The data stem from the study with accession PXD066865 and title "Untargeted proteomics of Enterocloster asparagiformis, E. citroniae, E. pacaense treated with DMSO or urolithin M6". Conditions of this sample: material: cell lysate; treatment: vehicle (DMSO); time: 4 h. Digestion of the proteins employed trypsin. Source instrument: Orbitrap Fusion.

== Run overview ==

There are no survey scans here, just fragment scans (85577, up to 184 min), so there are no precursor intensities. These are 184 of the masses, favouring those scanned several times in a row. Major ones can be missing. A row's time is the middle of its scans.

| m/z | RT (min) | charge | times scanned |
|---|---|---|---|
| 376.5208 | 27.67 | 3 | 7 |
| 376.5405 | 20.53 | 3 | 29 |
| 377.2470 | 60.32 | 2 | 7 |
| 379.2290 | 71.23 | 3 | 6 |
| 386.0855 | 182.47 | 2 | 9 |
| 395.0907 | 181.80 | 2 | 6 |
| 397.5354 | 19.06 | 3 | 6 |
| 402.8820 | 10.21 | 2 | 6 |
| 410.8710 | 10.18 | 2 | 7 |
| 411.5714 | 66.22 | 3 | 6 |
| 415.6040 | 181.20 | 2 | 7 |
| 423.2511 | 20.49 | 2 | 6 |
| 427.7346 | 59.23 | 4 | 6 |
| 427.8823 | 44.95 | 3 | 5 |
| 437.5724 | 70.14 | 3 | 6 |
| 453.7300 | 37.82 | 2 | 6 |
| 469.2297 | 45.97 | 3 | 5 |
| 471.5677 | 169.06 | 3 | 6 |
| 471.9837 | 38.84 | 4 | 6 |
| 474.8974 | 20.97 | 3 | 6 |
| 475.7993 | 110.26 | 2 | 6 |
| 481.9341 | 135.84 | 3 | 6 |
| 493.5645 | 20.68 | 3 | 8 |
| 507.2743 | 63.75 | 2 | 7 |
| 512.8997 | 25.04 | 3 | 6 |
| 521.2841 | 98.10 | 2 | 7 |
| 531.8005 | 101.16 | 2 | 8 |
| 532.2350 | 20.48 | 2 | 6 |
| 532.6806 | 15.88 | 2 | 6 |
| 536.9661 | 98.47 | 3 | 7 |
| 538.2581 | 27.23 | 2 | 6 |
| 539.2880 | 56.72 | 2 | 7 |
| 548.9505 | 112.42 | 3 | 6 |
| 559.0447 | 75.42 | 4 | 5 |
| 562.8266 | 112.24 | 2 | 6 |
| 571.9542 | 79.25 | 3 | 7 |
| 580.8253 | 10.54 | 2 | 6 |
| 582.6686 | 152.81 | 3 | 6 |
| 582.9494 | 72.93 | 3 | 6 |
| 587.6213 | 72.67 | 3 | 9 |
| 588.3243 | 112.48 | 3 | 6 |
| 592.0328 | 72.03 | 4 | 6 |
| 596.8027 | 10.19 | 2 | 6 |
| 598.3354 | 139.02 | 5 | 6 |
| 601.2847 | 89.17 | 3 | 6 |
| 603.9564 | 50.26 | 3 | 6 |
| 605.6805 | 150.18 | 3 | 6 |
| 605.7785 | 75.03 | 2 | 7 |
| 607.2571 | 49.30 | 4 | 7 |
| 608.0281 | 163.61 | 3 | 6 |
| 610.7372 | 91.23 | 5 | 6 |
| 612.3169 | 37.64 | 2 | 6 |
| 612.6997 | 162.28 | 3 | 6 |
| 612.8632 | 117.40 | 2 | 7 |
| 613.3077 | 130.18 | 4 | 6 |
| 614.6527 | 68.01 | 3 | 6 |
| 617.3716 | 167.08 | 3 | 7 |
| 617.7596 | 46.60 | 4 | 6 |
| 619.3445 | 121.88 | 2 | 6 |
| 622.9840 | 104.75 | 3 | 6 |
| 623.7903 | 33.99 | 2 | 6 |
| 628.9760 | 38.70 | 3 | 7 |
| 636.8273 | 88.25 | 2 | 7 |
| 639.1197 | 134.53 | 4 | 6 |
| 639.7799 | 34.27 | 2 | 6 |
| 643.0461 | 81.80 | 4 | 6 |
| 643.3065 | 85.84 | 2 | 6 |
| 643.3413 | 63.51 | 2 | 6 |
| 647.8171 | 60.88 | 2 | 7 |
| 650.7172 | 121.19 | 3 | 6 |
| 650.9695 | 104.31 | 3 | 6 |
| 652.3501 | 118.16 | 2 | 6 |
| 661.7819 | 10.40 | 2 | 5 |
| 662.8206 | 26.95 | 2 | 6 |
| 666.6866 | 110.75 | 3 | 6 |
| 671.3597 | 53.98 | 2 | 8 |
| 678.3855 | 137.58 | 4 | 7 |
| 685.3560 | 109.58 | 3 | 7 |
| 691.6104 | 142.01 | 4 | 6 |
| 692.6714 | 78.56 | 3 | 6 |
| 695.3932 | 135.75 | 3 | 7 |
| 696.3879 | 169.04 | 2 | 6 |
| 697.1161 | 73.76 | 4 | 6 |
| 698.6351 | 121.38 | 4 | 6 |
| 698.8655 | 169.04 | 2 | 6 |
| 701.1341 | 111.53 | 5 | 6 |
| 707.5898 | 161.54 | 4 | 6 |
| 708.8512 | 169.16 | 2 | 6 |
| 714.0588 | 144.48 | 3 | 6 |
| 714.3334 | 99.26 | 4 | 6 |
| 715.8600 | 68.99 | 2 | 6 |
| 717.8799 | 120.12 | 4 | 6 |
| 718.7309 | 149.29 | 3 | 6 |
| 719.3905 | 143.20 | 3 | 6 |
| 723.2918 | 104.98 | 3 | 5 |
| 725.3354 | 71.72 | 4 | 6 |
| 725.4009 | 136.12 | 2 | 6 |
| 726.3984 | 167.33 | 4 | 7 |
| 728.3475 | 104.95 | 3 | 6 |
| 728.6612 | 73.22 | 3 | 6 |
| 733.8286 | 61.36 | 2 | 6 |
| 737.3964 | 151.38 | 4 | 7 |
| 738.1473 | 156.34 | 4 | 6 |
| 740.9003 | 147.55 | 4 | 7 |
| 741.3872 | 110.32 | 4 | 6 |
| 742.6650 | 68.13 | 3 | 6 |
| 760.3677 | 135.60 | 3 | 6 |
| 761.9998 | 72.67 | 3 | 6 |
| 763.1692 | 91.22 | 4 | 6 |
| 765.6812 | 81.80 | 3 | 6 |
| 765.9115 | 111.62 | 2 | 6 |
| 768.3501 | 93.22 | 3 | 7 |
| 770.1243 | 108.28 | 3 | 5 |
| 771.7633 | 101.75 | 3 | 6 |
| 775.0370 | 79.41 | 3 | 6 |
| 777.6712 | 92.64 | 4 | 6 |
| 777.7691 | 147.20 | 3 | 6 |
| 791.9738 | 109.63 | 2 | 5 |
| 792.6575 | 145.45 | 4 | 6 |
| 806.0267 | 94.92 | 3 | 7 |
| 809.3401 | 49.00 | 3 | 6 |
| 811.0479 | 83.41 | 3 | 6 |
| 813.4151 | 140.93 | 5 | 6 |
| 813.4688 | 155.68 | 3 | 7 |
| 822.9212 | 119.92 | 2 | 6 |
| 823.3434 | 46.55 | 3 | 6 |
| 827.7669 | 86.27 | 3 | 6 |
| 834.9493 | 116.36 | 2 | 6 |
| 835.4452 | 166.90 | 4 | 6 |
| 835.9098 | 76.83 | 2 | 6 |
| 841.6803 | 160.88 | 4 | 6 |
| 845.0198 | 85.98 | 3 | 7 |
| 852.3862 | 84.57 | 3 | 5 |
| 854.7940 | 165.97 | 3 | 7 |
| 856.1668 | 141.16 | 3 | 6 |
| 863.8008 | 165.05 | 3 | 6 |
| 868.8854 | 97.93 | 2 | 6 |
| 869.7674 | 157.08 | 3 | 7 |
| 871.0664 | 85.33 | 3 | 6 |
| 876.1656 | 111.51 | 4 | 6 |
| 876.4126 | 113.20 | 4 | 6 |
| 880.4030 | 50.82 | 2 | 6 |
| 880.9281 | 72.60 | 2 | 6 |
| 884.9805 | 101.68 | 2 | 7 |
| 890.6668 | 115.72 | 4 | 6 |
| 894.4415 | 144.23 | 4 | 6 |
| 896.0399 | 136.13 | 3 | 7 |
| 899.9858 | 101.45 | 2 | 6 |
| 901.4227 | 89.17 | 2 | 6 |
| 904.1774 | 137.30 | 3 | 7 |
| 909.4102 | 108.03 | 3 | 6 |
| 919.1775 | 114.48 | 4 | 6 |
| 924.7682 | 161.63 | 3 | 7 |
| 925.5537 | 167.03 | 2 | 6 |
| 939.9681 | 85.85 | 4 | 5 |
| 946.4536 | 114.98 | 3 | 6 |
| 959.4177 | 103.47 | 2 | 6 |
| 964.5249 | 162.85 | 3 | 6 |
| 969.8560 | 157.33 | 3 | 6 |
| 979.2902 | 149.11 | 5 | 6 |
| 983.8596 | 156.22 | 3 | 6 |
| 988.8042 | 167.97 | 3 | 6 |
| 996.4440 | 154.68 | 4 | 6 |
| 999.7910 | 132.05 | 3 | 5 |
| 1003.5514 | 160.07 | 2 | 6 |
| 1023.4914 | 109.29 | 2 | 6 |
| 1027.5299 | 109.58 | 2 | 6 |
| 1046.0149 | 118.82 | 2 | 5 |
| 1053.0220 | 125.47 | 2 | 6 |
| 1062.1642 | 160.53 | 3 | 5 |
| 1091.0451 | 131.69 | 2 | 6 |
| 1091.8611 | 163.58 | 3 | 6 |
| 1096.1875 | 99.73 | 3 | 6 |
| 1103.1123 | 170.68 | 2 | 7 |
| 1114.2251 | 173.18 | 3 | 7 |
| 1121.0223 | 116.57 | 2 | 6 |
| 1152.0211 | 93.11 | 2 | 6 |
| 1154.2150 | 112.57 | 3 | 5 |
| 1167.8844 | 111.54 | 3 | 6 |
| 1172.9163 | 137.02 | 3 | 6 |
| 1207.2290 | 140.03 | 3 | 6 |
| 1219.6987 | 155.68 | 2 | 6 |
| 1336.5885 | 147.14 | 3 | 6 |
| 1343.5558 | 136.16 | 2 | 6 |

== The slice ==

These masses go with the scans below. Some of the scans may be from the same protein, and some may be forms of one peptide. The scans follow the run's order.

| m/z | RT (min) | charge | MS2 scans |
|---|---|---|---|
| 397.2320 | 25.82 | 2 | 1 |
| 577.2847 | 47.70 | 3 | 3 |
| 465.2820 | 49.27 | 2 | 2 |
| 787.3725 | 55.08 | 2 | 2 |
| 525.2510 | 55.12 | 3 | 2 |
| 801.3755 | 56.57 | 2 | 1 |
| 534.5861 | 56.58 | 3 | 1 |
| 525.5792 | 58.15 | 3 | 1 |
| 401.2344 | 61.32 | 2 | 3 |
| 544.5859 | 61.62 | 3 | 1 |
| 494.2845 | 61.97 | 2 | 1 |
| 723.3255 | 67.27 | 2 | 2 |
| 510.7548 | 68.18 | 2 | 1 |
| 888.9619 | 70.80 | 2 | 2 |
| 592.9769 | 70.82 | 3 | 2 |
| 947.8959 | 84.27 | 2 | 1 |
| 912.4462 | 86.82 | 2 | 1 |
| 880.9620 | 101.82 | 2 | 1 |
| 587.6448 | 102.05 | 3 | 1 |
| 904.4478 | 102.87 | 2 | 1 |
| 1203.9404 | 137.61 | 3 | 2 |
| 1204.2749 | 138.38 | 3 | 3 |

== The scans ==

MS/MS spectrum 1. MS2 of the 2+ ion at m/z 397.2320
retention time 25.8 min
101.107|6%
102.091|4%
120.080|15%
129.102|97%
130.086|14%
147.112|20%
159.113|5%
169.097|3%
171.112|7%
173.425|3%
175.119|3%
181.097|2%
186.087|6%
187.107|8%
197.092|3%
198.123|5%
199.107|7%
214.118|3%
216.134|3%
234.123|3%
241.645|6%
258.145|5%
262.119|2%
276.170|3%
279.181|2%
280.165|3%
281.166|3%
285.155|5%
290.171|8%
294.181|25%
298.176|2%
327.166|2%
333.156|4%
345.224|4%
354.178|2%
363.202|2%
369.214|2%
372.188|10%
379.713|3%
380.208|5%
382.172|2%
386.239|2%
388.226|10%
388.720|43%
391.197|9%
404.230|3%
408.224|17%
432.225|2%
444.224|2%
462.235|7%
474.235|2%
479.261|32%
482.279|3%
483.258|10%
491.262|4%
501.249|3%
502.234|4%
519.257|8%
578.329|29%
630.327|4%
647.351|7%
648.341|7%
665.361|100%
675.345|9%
Peak identities:
  665.361 y6
  129.102 y1-18
  388.720 precursor-17^2
  479.261 y4
  578.329 y5
  294.181 y2
  147.112 y1
  408.224 y3
  120.080 imm. F
  130.086 y1-17
  372.188 SVAN internal
  388.226 precursor-18^2
  483.258 b5-17
  391.197 y3-17
  187.107 SV internal
  171.112 VA internal
  647.351 b6
  199.107 b2-17
  648.341 y6-17
  462.235 y4-17
  186.087 AN internal
  101.107 a1
  159.113 SV-28 internal
  285.155 VAN internal
  198.123 b2-18
  258.145 SVA internal
  630.327 b6-17
  333.156 ANF internal
  276.170 y2-18
  169.097 SV-18 internal
  234.123 NF-28 internal
  216.134 b2
  298.176 b3-17
  369.214 b4-17
  432.225 VANF internal
  262.119 NF internal
  386.239 b4
Ranked matches: {"KSVANFK": 0.99}

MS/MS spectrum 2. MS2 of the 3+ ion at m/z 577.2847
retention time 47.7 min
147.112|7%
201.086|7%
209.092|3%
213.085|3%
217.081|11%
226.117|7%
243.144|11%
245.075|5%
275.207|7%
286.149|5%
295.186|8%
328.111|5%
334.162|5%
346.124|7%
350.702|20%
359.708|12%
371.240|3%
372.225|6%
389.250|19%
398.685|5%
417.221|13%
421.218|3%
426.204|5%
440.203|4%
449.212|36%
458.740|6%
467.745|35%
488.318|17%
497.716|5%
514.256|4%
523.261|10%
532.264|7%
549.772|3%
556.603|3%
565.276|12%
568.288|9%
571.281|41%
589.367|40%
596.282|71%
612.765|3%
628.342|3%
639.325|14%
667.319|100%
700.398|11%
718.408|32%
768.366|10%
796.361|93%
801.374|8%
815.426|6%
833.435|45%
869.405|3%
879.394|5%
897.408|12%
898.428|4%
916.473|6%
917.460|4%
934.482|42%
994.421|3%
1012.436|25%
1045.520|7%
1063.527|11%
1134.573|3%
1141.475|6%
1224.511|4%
Peak identities:
  667.319 b5
  796.361 b6
  596.282 b4
  833.435 y7
  934.482 y8
  571.281 precursor-18^3
  589.367 y5
  449.212 b3
  467.745 y8^2
  718.408 y6
  1012.436 b8
  350.702 y6-18^2
  389.250 y3
  488.318 y4
  639.325 a5
  417.221 y7^2
  897.408 b7
  359.708 y6^2
  1063.527 y9
  700.398 y6-18
  217.081 TD internal
  243.144 NK internal
  523.261 y9-18^2
  768.366 a6
  568.288 a4
  295.186 y5^2
  275.207 y2
  147.112 y1
  201.086 AE internal
  532.264 y9^2
  346.124 ETD internal
  1045.520 y9-18
  815.426 y7-18
  1141.475 b9
  458.740 y8-18^2
  372.225 y3-17
  916.473 y8-18
  497.716 b8-18^2
  398.685 b6^2
  879.394 b7-18
  286.149 b2
  245.075 DE internal
  334.162 b5^2
  328.111 ETD-18 internal
  440.203 b7-18^2
  917.460 y8-17
  1224.511 b10-18
  994.421 b8-18
  612.765 b10-18^2
  421.218 a3
  371.240 y3-18
Ranked matches: {"REYFAETDETVNKK": 0.99}

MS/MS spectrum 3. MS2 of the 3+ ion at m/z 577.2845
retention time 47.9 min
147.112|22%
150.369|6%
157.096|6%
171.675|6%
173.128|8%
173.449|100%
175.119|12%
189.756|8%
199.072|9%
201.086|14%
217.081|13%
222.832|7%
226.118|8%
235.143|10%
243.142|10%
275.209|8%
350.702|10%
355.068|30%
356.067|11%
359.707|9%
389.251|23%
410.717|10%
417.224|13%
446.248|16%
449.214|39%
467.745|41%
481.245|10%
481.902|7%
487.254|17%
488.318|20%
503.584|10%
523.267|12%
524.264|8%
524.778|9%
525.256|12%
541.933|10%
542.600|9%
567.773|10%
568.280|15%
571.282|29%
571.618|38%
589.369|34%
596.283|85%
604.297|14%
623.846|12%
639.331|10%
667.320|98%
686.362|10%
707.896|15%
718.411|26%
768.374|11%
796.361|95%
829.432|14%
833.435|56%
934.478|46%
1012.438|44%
The same precursor as scan 2 and at about the same time. The peaks in common include scan 2's y4, y5, y6, y6^2, y7, y7^2, y8 and y8^2.
Peak identities:
  667.320 b5
  796.361 b6
  596.283 b4
  833.435 y7
  934.478 y8
  1012.438 b8
  467.745 y8^2
  449.214 b3
  571.618 precursor-18^3 M+1
  589.369 y5
  571.282 precursor-18^3
  718.411 y6
  389.251 y3
  147.112 y1
  488.318 y4
  201.086 AE internal
  417.224 y7^2
  217.081 TD internal
  523.267 y9-18^2
  350.702 y6-18^2
  199.072 TD-18 internal
  359.707 y6^2
  275.209 y2
Ranked matches: {"REYFAETDETVNKK": 0.99}

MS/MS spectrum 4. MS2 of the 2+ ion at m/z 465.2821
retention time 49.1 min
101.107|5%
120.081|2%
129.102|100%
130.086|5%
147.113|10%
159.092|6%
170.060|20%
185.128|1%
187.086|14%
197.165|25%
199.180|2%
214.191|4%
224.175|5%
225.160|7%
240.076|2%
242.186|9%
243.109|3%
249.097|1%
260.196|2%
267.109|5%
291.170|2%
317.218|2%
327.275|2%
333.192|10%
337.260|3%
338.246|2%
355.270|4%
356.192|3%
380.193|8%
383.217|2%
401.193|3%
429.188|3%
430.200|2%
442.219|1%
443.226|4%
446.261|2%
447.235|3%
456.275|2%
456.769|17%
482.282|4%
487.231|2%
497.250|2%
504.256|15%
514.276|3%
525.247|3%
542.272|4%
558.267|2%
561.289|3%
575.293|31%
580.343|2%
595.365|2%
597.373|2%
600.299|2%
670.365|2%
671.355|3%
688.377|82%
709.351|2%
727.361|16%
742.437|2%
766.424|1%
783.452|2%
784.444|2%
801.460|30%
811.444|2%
Peak identities:
  129.102 y1-18
  688.377 y6
  575.293 y5
  801.460 y7
  456.769 precursor-17^2
  504.256 y4
  147.113 y1
  333.192 y2
  242.186 b2
  225.160 b2-17
  159.092 imm. W
  224.175 b2-18
  130.086 y1-17
  101.107 a1
  214.191 a2
  355.270 b3
  671.355 y6-17
  356.192 IAGN internal
  429.188 AGNW internal
  447.235 y3
  337.260 b3-18
  243.109 AGN internal
  327.275 a3
  558.267 y5-17
  487.231 y4-17
  580.343 b6-17
  783.452 b7
  338.246 b3-17
  456.275 precursor-18^2
  597.373 b6
  766.424 b7-17
  185.128 IA internal
Ranked matches: {"KIIAGNWK": 0.99}

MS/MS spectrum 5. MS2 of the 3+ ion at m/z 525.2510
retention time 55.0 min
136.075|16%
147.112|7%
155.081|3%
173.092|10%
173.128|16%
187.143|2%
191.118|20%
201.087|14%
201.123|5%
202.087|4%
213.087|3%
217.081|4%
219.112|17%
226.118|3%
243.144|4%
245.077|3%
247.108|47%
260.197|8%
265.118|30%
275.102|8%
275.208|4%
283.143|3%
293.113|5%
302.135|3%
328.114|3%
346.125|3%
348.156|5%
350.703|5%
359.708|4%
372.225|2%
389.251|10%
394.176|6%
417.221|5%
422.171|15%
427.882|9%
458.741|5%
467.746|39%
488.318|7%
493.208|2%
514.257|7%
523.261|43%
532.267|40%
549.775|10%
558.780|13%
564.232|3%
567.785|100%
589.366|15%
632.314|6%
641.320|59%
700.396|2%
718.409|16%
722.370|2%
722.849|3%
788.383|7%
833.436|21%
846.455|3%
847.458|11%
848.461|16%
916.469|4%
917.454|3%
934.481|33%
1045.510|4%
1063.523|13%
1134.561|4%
Relative to scan 3, the neutral mass is about 156.10 Da lighter. Recurring here: that scan's y4, y5, y6, y6^2, y7, y7^2, y8 and y8^2. Moved by the same mass: scan 3's b3 to 293.113 (b2 here).
Peak identities:
  567.785 y10^2
  641.320 y11^2
  523.261 y9-18^2
  532.267 y9^2
  467.746 y8^2
  934.481 y8
  265.118 a2
  833.436 y7
  191.118 FA-28 internal
  219.112 FA internal
  136.075 imm. Y
  173.128 TV-28 internal
  718.409 y6
  422.171 b3-18
  589.366 y5
  201.087 AE internal
  1063.523 y9
  558.780 y10-18^2
  389.251 y3
  173.092 AE-28 internal
  427.882 y11^3
  275.102 b2-18
  147.112 y1
  488.318 y4
  632.314 y11-18^2
  417.221 y7^2
  350.703 y6-18^2
  348.156 FAE internal
  293.113 b2
  458.741 y8-18^2
  201.123 TV internal
  275.208 y2
  359.708 y6^2
  1045.510 y9-18
  916.469 y8-18
  1134.561 y10
  243.144 NK internal
  217.081 TD internal
  346.125 ETD internal
  917.454 y8-17
  722.849 y12^2
  245.077 DE internal
  328.114 ETD-18 internal
  302.135 AET internal
  700.396 y6-18
  372.225 y3-17
  493.208 b4-18
Ranked matches: {"EYFAETDETVNKK": 0.99}

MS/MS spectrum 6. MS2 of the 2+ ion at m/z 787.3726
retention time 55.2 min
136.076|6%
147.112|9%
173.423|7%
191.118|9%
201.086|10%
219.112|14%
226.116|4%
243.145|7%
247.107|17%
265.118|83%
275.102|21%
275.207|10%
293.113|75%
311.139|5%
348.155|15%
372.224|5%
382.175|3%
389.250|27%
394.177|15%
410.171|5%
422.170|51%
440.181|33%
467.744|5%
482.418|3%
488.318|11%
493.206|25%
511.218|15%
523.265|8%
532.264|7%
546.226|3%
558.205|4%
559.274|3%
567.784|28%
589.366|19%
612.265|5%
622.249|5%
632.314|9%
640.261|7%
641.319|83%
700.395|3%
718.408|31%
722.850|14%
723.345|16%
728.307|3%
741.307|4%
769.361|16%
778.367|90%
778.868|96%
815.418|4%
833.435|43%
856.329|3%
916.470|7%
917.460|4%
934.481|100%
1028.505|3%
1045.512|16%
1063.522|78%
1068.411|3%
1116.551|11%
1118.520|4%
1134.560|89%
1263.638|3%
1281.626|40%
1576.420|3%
The same neutral mass as scan 5, at another charge and at about the same time. Recurring here: that scan's y8, y8^2, y9, y9^2, y10, y10^2, y11^2 and y12^2.
Peak identities:
  934.481 y8
  778.868 precursor-18^2 M+1
  778.367 precursor-18^2
  1134.560 y10
  265.118 a2
  641.319 y11^2
  1063.522 y9
  293.113 b2
  422.170 b3-18
  833.435 y7
  1281.626 y11
  440.181 b3
  718.408 y6
  567.784 y10^2
  389.250 y3
  493.206 b4-18
  275.102 b2-18
  589.366 y5
  1045.512 y9-18
  723.345 y12^2 M+1
  348.155 FAE internal
  511.218 b4
  722.850 y12^2
  219.112 FA internal
  1116.551 y10-18
  488.318 y4
  201.086 AE internal
  275.207 y2
  147.112 y1
  632.314 y11-18^2
  191.118 FA-28 internal
  523.265 y9-18^2
  532.264 y9^2
  243.145 NK internal
  640.261 b5
  916.470 y8-18
  136.076 imm. Y
  622.249 b5-18
  467.744 y8^2
  372.224 y3-17
  311.139 YF internal
  612.265 a5
  741.307 b6
  917.460 y8-17
  815.418 y7-18
  700.395 y6-18
  382.175 YFA internal
  1068.411 b9-18
  559.274 y10-17^2
  856.329 b7
Ranked matches: {"EYFAETDETVNKK": 0.99}

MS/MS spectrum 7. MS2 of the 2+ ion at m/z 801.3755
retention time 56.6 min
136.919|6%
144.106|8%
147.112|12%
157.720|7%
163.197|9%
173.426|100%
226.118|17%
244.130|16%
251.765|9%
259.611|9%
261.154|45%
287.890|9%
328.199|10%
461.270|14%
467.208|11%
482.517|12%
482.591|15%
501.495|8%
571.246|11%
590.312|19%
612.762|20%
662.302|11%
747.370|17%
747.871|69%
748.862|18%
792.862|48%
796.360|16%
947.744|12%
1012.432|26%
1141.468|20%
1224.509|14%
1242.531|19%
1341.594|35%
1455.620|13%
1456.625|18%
Relative to scan 3, this peptide measures about 128.10 Da lighter. Recurring here: that scan's b6, b8 and y1. Moved by the same mass: scan 3's y3 to 261.154 (y2 here), y5 to 461.270 (y4 here), y6 to 590.312 (y5 here).
Peak identities:
  792.862 precursor-17^2
  261.154 y2
  1341.594 b11
  1012.432 b8
  612.762 b10-18^2
  1141.468 b9
  1242.531 b10
  590.312 y5
  1456.625 b12 M+1
  796.360 b6
  244.130 y2-17
  1224.509 b10-18
  461.270 y4
  1455.620 b12
  147.112 y1
  662.302 b11-18^2
  571.246 b9^2
Ranked matches: {"REYFAETDETVNK": 0.99}

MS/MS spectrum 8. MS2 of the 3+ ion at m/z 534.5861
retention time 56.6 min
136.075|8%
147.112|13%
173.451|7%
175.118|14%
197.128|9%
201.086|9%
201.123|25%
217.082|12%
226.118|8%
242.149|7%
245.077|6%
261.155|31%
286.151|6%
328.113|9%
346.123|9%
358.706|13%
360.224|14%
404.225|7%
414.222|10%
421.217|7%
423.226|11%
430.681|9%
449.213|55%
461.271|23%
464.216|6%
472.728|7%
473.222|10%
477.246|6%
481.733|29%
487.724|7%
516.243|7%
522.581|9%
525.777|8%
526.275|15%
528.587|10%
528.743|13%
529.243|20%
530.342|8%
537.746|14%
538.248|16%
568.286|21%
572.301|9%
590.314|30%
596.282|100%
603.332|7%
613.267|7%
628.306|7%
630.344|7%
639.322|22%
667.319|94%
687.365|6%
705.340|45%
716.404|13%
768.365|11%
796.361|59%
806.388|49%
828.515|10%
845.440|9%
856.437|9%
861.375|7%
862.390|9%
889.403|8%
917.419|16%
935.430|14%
The same neutral mass as scan 7, in a different charge state and at about the same time. The peaks in common include scan 7's b6, y1, y2, y4 and y5.
Peak identities:
  596.282 b4
  667.319 b5
  796.361 b6
  449.213 b3
  806.388 y7
  705.340 y6
  261.155 y2
  590.314 y5
  201.123 TV internal
  461.271 y4
  639.322 a5
  568.286 a4
  917.419 y8-18
  360.224 y3
  935.430 y8
  147.112 y1
  217.082 TD internal
  768.365 a6
  528.587 precursor-18^3
  201.086 AE internal
  572.301 y5-18
  328.113 ETD-18 internal
  346.123 ETD internal
  136.075 imm. Y
  421.217 a3
  286.151 b2
  245.077 DE internal
Ranked matches: {"REYFAETDETVNK": 0.99}

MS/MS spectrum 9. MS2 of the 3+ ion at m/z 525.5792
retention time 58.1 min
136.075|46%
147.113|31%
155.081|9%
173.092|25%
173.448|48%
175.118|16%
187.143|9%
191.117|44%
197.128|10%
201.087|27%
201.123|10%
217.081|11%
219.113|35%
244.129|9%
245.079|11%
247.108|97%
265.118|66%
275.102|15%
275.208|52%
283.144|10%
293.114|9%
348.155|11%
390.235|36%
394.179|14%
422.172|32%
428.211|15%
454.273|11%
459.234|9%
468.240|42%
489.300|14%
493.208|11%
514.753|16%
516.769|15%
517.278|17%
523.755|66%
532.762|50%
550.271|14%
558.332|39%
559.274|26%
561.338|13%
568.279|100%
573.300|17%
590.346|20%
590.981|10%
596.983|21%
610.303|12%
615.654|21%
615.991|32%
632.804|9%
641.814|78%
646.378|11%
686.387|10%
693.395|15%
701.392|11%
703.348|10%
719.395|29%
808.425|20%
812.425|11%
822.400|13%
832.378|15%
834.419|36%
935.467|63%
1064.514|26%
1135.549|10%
Compared with scan 5, the neutral mass is about 0.98 Da heavier. Recurring here: scan 5's b2, y1 and y2. Shifted by that mass: scan 5's y3 to 390.235, y4 to 489.300, y5 to 590.346, y6 to 719.395, y7 to 834.419.
Peak identities:
  568.279 y10^2
  641.814 y11^2
  265.118 a2
  523.755 y9-18^2
  935.467 y8
  275.208 y2
  532.762 y9^2
  136.075 imm. Y
  191.117 FA-28 internal
  468.240 y8^2
  834.419 y7
  390.235 y3
  219.113 FA internal
  422.172 b3-18
  147.113 y1
  719.395 y6
  201.087 AE internal
  1064.514 y9
  559.274 y10-18^2
  173.092 AE-28 internal
  590.346 y5
  275.102 b2-18
  428.211 y11^3
  489.300 y4
  493.208 b4-18
  217.081 TD internal
  348.155 FAE internal
  701.392 y6-18
  245.079 DE internal
  201.123 TV internal
  1135.549 y10
  244.129 N[Deamidated]K internal
  632.804 y11-18^2
  293.114 b2
  459.234 y8-18^2
Ranked matches: {"EYFAETDETVN[Deamidated]KK": 0.99}

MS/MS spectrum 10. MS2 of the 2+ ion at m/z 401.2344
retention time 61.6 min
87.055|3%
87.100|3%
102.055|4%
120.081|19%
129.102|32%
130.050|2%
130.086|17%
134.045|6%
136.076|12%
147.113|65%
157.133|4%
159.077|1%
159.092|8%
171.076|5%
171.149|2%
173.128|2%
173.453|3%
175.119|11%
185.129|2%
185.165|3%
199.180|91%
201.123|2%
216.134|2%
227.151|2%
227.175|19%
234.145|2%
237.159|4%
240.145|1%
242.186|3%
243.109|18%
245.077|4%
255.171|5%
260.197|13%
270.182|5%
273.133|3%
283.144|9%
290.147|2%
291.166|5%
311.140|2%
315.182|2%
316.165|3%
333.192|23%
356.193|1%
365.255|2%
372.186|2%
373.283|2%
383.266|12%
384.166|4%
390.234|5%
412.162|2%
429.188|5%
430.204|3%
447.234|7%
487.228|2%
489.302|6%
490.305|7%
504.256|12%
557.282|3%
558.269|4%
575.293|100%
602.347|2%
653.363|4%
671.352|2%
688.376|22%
Relative to scan 4, the neutral mass is about 128.10 Da lighter. Recurring here: that scan's y1, y2, y3, y4, y5 and y6. Shifted by that mass: that scan's b3 to 227.175 (b2 here).
Peak identities:
  575.293 y5
  199.180 a2
  147.113 y1
  129.102 y1-18
  333.192 y2
  688.376 y6
  227.175 b2
  243.109 AGN internal
  130.086 y1-17
  504.256 y4
  159.092 imm. W
  447.234 y3
  429.188 AGNW internal
  558.269 y5-17
  157.133 IA-28 internal
  87.055 imm. N
  430.204 y3-17
  316.165 y2-17
  185.129 IA internal
  487.228 y4-17
  315.182 y2-18
  671.352 y6-17
  356.193 IAGN internal
Ranked matches: {"IIAGNWK": 0.99}

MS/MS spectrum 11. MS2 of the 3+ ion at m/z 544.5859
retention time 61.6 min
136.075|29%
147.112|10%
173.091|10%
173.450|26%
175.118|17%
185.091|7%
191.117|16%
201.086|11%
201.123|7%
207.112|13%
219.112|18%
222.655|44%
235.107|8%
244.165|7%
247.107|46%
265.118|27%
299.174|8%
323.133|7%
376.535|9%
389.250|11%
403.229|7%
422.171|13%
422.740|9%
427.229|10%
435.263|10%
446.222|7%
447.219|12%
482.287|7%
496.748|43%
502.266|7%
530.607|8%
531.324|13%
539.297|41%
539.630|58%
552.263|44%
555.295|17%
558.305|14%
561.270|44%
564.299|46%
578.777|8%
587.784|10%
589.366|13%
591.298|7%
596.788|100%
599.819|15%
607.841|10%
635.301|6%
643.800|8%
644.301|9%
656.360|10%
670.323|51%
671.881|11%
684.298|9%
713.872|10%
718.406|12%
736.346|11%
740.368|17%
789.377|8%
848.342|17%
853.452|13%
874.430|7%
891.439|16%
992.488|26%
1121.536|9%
Peak identities: no assignments
Ranked matches: not identified

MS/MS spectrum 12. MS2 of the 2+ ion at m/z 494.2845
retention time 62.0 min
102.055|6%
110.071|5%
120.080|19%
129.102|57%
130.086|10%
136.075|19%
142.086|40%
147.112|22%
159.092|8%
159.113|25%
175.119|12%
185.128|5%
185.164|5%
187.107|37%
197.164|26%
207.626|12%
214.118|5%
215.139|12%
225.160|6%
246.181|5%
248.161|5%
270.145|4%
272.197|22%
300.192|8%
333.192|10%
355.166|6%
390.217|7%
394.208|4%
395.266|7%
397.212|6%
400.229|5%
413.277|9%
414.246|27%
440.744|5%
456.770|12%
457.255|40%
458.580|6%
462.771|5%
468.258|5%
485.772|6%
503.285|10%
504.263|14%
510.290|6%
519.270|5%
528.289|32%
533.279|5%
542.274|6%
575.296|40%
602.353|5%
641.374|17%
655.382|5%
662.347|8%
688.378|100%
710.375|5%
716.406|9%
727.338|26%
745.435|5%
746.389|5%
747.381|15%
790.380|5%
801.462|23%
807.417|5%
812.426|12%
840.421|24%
Relative to scan 4, the neutral mass is about 58.00 Da heavier. Recurring here: that scan's y1, y2, y4, y5, y6 and y7. Shifted by that mass: scan 4's b2 to 300.192, b3 to 413.277, b6 to 655.382.
Peak identities:
  688.378 y6
  129.102 y1-18
  575.296 y5
  159.113 a1
  801.462 y7
  147.112 y1
  272.197 a2
  504.263 y4
  333.192 y2
  130.086 y1-17
  413.277 b3
  300.192 b2
  159.092 imm. W
  395.266 b3-18
  485.772 precursor-17^2
  655.382 b6
Ranked matches: {"K[Carboxymethyl]IIAGNWK": 0.75, "none of these": 0.25}

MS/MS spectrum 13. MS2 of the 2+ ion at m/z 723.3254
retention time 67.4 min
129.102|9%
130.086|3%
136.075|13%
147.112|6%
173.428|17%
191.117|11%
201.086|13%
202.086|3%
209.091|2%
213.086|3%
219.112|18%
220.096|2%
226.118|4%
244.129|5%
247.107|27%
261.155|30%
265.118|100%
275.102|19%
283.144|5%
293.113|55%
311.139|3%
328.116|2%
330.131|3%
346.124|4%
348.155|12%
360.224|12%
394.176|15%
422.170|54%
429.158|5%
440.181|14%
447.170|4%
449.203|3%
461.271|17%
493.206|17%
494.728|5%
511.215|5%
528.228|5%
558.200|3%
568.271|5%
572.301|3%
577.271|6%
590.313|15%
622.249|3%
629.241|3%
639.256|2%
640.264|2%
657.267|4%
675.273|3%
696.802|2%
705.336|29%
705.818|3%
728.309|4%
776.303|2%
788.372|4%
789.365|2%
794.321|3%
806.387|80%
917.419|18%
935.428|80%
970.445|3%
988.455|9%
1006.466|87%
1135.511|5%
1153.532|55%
Relative to scan 6, the neutral mass is about 128.09 Da lighter. Shared peaks include that scan's b2, b3, b4, b5 and y1. Shifted by that mass: scan 6's y3 to 261.155 (y2 here), y4 to 360.224 (y3 here), y5 to 461.271 (y4 here), y6 to 590.313 (y5 here), y7 to 705.336 (y6 here).
Peak identities:
  265.118 a2
  1006.466 y9
  806.387 y7
  935.428 y8
  293.113 b2
  1153.532 y10
  422.170 b3-18
  261.155 y2
  705.336 y6
  275.102 b2-18
  917.419 y8-18
  219.112 FA internal
  461.271 y4
  493.206 b4-18
  590.313 y5
  440.181 b3
  136.075 imm. Y
  201.086 AE internal
  348.155 FAE internal
  360.224 y3
  191.117 FA-28 internal
  988.455 y9-18
  129.102 y1-18
  147.112 y1
  577.271 y10^2
  283.144 YF-28 internal
  244.129 y2-17
  494.728 y9-18^2
  568.271 y10-18^2
  511.215 b4
  346.124 ETD internal
  447.170 TDET internal
  788.372 y7-18
  622.249 b5-18
  311.139 YF internal
  572.301 y5-18
  449.203 FAET internal
  130.086 y1-17
  640.264 b5
  328.116 ETD-18 internal
  789.365 y7-17
Ranked matches: {"EYFAETDETVNK": 0.99}

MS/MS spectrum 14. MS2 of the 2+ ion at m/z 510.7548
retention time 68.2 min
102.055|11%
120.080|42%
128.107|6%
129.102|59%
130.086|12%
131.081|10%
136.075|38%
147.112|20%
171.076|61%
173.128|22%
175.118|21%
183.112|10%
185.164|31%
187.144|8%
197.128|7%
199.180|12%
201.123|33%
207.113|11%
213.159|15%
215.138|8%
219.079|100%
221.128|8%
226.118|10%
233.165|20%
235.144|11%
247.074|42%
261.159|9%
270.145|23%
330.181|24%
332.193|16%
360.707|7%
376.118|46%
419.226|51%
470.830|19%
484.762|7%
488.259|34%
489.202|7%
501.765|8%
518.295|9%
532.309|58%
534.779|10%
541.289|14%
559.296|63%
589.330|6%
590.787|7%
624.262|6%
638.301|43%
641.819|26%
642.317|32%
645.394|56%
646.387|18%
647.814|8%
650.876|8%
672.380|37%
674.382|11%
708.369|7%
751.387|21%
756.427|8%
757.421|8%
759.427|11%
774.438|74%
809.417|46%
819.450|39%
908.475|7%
Peak identities:
  219.079 a2
  774.438 y7
  129.102 y1-18
  532.309 y5
  645.394 y6
  419.226 y4
  376.118 b3
  247.074 b2
  147.112 y1
  332.193 y3
  130.086 y1-17
  102.055 imm. E
  756.427 y7-18
  489.202 b4
Ranked matches: {"DMEIISGQK": 0.99}

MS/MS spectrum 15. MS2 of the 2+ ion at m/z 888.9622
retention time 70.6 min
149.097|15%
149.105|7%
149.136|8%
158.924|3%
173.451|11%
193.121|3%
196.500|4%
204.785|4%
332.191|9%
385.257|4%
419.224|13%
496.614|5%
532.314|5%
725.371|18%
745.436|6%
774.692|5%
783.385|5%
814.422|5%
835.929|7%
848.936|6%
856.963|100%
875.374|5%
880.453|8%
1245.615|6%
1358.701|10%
Compared with scan 14, the neutral mass is about 756.41 Da heavier. Recurring here: that scan's y3, y4 and y5. Moved by the same mass: scan 14's b4 to 1245.615 (b11 here).
Peak identities:
  856.963 precursor-64^2
  725.371 y13^2
  419.224 y4
  1358.701 b12
  332.191 y3
  880.453 precursor-17^2
  1245.615 b11
  532.314 y5
Ranked matches: {"VLDSAVRDM[Oxidation]EIISGQK": 0.90}

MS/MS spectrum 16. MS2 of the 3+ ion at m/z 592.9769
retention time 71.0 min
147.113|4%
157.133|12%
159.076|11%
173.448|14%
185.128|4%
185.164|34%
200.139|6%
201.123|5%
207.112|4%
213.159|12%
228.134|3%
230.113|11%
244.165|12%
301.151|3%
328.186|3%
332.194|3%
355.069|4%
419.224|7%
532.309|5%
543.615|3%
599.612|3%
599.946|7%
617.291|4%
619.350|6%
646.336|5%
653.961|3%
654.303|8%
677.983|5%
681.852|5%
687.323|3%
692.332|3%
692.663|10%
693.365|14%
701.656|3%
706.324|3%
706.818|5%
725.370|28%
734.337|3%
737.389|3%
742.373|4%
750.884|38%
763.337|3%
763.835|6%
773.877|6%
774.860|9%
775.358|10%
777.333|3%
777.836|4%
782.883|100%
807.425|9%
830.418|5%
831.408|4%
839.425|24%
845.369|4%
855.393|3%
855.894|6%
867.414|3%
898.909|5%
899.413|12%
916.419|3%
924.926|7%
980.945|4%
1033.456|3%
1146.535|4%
Same neutral mass as scan 15, in a different charge state and at about the same time. The peaks in common include that scan's y3, y4, y5 and y13^2.
Peak identities:
  782.883 y14^2
  750.884 y14-64^2
  185.164 a2
  725.370 y13^2
  839.425 y15^2
  213.159 b2
  159.076 SA internal
  807.425 y15-64^2
  419.224 y4
  773.877 y14-18^2
  681.852 y12^2
  532.309 y5
  646.336 y11^2
  830.418 y15-18^2
  201.123 IS internal
  147.113 y1
  328.186 b3
  332.194 y3
Ranked matches: {"VLDSAVRDM[Oxidation]EIISGQK": 0.99}

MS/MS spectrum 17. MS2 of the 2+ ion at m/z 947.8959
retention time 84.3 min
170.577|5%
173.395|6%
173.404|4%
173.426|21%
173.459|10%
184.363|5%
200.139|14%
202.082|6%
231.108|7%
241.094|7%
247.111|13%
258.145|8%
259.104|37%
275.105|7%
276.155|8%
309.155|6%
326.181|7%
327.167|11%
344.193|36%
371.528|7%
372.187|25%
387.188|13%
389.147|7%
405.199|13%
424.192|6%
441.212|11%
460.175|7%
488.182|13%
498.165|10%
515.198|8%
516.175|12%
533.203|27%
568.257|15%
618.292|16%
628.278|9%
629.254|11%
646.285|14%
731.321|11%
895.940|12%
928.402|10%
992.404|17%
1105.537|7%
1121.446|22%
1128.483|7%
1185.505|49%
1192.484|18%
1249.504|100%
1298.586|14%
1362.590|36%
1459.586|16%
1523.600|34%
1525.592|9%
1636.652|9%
Peak identities:
  1249.504 y10
  1185.505 y10-64
  259.104 b3
  1362.590 y11
  344.193 a4
  1523.600 y12
  533.203 b5
  372.187 b4
  1121.446 y8
  1192.484 y9
  992.404 y7
  618.292 a6
  568.257 y4
  1298.586 y11-64
  646.285 b6
  405.199 y3
  247.111 IC[+58.0055]-28 internal
  387.188 y3-18
  516.175 b5-17
  731.321 y5
  629.254 b6-17
  928.402 y7-64
  628.278 b6-18
  258.145 y2-18
  276.155 y2
  515.198 b5-18
  1128.483 y9-64
  275.105 IC[+58.0055] internal
  231.108 a3
  241.094 b3-18
  389.147 NIC[+58.0055] internal
  202.082 SN internal
Ranked matches: {"GSNIC[+58.0055]IGAENM[+15.9949]YYEEK": 0.90}

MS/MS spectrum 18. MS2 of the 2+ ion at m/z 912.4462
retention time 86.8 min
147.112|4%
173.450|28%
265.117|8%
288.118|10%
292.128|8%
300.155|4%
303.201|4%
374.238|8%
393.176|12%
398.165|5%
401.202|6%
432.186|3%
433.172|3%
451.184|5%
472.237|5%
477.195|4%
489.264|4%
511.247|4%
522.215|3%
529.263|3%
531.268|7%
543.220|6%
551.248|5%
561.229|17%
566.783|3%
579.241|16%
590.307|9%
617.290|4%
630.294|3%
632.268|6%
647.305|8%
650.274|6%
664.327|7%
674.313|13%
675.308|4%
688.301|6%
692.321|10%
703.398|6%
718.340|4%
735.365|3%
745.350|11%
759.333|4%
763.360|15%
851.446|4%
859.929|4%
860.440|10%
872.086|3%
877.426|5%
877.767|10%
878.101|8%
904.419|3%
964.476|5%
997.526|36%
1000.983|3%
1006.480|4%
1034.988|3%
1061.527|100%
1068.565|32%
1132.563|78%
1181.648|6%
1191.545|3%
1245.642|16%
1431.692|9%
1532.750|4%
Peak identities:
  1061.527 y10
  1132.563 y11
  997.526 y10-64
  1068.565 y11-64
  561.229 b6-18
  1245.642 y12
  579.241 b6
  763.360 b8
  674.313 b7-18
  393.176 b4
  745.350 b8-18
  692.321 b7
  288.118 TGE internal
  590.307 y6
  374.238 y4
  292.128 b3
  265.117 YT internal
  531.268 y10^2
  664.327 a7
  1181.648 y12-64
  401.202 TGEI internal
  703.398 y7
  472.237 y5-17
  964.476 y9
  451.184 YTGE internal
  147.112 y1
  303.201 y3
  300.155 GEI internal
  1532.750 y15
  489.264 y5
  432.186 b5-18
  566.783 y11^2
  735.365 a8
Ranked matches: {"GAYTGEIAPNM[Oxidation]LTDAGVK": 0.99}

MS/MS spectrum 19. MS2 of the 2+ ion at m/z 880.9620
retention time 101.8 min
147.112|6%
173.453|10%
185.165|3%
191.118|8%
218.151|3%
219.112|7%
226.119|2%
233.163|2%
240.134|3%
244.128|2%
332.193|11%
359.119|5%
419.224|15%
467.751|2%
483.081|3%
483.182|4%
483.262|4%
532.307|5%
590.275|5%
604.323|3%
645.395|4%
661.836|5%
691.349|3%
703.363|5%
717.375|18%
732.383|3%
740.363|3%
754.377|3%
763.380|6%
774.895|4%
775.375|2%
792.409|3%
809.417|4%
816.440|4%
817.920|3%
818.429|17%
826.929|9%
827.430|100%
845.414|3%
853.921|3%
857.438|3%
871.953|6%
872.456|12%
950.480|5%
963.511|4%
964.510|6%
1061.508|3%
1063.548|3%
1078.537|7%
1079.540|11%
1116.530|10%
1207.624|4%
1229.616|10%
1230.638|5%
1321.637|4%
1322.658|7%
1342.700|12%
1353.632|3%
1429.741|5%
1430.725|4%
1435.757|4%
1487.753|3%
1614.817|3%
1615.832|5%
Relative to scan 16, this peptide measures about 16.00 Da lighter. Recurring here: that scan's y1, y3, y4 and y5. Shifted by that mass, divided by the ion's charge: scan 16's y13^2 to 717.375, y14^2 to 774.895.
Peak identities:
  717.375 y13^2
  419.224 y4
  872.456 precursor-17^2
  1342.700 b12
  332.193 y3
  1229.616 b11
  1116.530 b10
  871.953 precursor-18^2
  147.112 y1
  532.307 y5
  1615.832 b15 M+1
  1429.741 b13
  645.395 y6
  774.895 y14^2
  1614.817 b15
  185.165 a2
Ranked matches: {"VLDSAVRDMEIISGQK": 0.90}

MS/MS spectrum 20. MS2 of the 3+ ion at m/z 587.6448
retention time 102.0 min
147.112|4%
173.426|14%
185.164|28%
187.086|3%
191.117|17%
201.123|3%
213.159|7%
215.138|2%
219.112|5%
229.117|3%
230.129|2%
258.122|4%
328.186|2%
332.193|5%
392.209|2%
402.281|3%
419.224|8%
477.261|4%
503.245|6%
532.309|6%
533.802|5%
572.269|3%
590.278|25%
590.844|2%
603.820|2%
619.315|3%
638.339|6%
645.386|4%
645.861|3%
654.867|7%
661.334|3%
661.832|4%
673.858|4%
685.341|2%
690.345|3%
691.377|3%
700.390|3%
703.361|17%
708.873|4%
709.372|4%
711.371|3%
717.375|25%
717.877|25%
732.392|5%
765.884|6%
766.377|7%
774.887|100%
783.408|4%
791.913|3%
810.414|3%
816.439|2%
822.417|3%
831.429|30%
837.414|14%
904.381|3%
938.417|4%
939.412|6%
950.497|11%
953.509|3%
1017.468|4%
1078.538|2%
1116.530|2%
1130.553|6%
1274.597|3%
The same neutral mass as scan 19, at another charge and at about the same time. Shared peaks include that scan's b10, y1, y3, y4, y5, y6, y13^2 and y14^2.
Peak identities:
  774.887 y14^2
  831.429 y15^2
  185.164 a2
  717.877 y13^2 M+1
  717.375 y13^2
  419.224 y4
  213.159 b2
  766.377 y14-17^2
  765.884 y14-18^2
  638.339 y11^2
  532.309 y5
  332.193 y3
  673.858 y12^2
  645.386 y6
  147.112 y1
  201.123 IS internal
  822.417 y15-18^2
  229.117 LD internal
  328.186 b3
  1116.530 b10
Ranked matches: {"VLDSAVRDMEIISGQK": 0.99}

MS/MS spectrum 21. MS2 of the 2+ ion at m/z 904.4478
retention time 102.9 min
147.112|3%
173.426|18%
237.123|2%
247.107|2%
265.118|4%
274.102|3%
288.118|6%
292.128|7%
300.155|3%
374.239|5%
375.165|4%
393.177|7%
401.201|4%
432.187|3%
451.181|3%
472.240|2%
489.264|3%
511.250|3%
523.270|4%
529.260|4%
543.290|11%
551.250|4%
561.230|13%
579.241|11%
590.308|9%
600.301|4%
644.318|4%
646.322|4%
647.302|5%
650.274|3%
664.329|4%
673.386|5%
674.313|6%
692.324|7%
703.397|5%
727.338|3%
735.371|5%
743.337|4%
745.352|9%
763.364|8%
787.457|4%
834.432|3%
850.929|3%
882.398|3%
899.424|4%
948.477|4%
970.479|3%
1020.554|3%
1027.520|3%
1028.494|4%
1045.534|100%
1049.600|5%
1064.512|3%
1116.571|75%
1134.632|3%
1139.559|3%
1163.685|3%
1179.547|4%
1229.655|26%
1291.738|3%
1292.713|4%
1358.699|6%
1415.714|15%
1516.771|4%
Against scan 18, the neutral mass is about 16.00 Da lighter. Recurring here: scan 18's b6, b7, b8, y1, y4, y5, y6 and y7. Moved by the same mass, divided by the ion's charge: that scan's y9 to 948.477, y10 to 1045.534, y10^2 to 523.270, y11 to 1116.571, y12 to 1229.655.
Peak identities:
  1045.534 y10
  1116.571 y11
  1229.655 y12
  1415.714 y14
  561.230 b6-18
  579.241 b6
  590.308 y6
  745.352 b8-18
  763.364 b8
  393.177 b4
  692.324 b7
  292.128 b3
  674.313 b7-18
  1358.699 y13
  288.118 TGE internal
  374.239 y4
  703.397 y7
  735.371 a8
  265.118 YT internal
  523.270 y10^2
  401.201 TGEI internal
  375.165 b4-18
  664.329 a7
  948.477 y9
  1028.494 y10-17
  1516.771 y15
  451.181 YTGE internal
  147.112 y1
  489.264 y5
  1027.520 y10-18
  432.187 b5-18
  300.155 GEI internal
  834.432 y8
  237.123 YT-28 internal
  472.240 y5-17
  247.107 YT-18 internal
Ranked matches: {"GAYTGEIAPNMLTDAGVK": 0.99}

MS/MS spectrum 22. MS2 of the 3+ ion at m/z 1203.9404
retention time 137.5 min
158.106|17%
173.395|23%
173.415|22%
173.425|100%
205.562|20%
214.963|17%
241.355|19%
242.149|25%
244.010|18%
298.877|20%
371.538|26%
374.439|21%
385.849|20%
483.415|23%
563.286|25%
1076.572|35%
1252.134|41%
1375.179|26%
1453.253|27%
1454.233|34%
Peak identities:
  1076.572 y11
  1453.253 y30^2
  563.286 y5
  242.149 b2
Ranked matches: {"IQYGGSVSASSAPELFAQADIDGGLVGGASLKPDFGK": 0.60, "none of these": 0.40}

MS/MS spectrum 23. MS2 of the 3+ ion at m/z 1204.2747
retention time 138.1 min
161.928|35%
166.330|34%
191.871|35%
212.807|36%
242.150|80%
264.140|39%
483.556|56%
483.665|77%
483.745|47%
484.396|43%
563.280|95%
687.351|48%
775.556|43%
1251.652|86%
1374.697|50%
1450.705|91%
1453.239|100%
Peak identities:
  1453.239 y30^2
  563.280 y5
  1251.652 y25^2
  242.150 b2
  687.351 b7-18
Ranked matches: {"IQYGGSVSASSAPELFAQADIDGGLVGGASLKPDFGK at M+1": 0.60, "none of these": 0.40}

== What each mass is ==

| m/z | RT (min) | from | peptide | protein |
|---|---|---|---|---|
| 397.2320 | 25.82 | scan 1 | KSVANFK | rplE |
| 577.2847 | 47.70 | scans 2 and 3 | REYFAETDETVNKK | tpiA |
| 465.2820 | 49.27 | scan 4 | KIIAGNWK | tpiA |
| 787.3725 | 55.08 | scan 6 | EYFAETDETVNKK | tpiA |
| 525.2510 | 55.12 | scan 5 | EYFAETDETVNKK | tpiA |
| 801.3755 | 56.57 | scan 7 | REYFAETDETVNK | tpiA |
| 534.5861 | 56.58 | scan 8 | REYFAETDETVNK | tpiA |
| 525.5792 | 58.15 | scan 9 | EYFAETDETVN[Deamidated]KK | tpiA |
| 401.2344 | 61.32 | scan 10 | IIAGNWK | tpiA |
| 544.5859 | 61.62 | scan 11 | unlabelled | - |
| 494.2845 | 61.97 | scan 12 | K[Carboxymethyl]IIAGNWK (uncertain) | tpiA, if the peptide is right |
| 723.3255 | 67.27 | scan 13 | EYFAETDETVNK | tpiA |
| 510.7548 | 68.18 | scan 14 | DMEIISGQK | rplE |
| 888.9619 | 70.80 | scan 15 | VLDSAVRDM[Oxidation]EIISGQK | rplE |
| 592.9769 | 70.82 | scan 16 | VLDSAVRDM[Oxidation]EIISGQK | rplE |
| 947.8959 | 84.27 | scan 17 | GSNIC[+58.0055]IGAENM[+15.9949]YYEEK | tpiA |
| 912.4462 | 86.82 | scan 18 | GAYTGEIAPNM[Oxidation]LTDAGVK | tpiA |
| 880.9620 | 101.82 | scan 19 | VLDSAVRDMEIISGQK | rplE |
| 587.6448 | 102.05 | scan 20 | VLDSAVRDMEIISGQK | rplE |
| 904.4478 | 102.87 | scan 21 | GAYTGEIAPNMLTDAGVK | tpiA |
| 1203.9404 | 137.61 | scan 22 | IQYGGSVSASSAPELFAQADIDGGLVGGASLKPDFGK (uncertain) | a variant or close relative of tpiA, if the peptide is right |
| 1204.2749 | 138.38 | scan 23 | IQYGGSVSASSAPELFAQADIDGGLVGGASLKPDFGK at M+1 (uncertain) | a variant or close relative of tpiA, if the peptide is right |

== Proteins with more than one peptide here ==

- Scans 1, 14, 15, 16, 19 and 20: 3 peptides of Large ribosomal subunit protein uL5 (rplE, C0CVH4, [Clostridium] asparagiforme). These scans cover residues 49-64 and 72-78 of its 179 residues.
- Scans 2, 3, 4, 5, 6, 7, 8, 9, 10, 13, 17, 18 and 21: 8 peptides of Triosephosphate isomerase (tpiA, A0A3E2VDQ4, Enterocloster citroniae). These scans cover residues 5-12, 56-89 and 99-112 of its 250 residues. Scans 12, 22 and 23 may belong here too.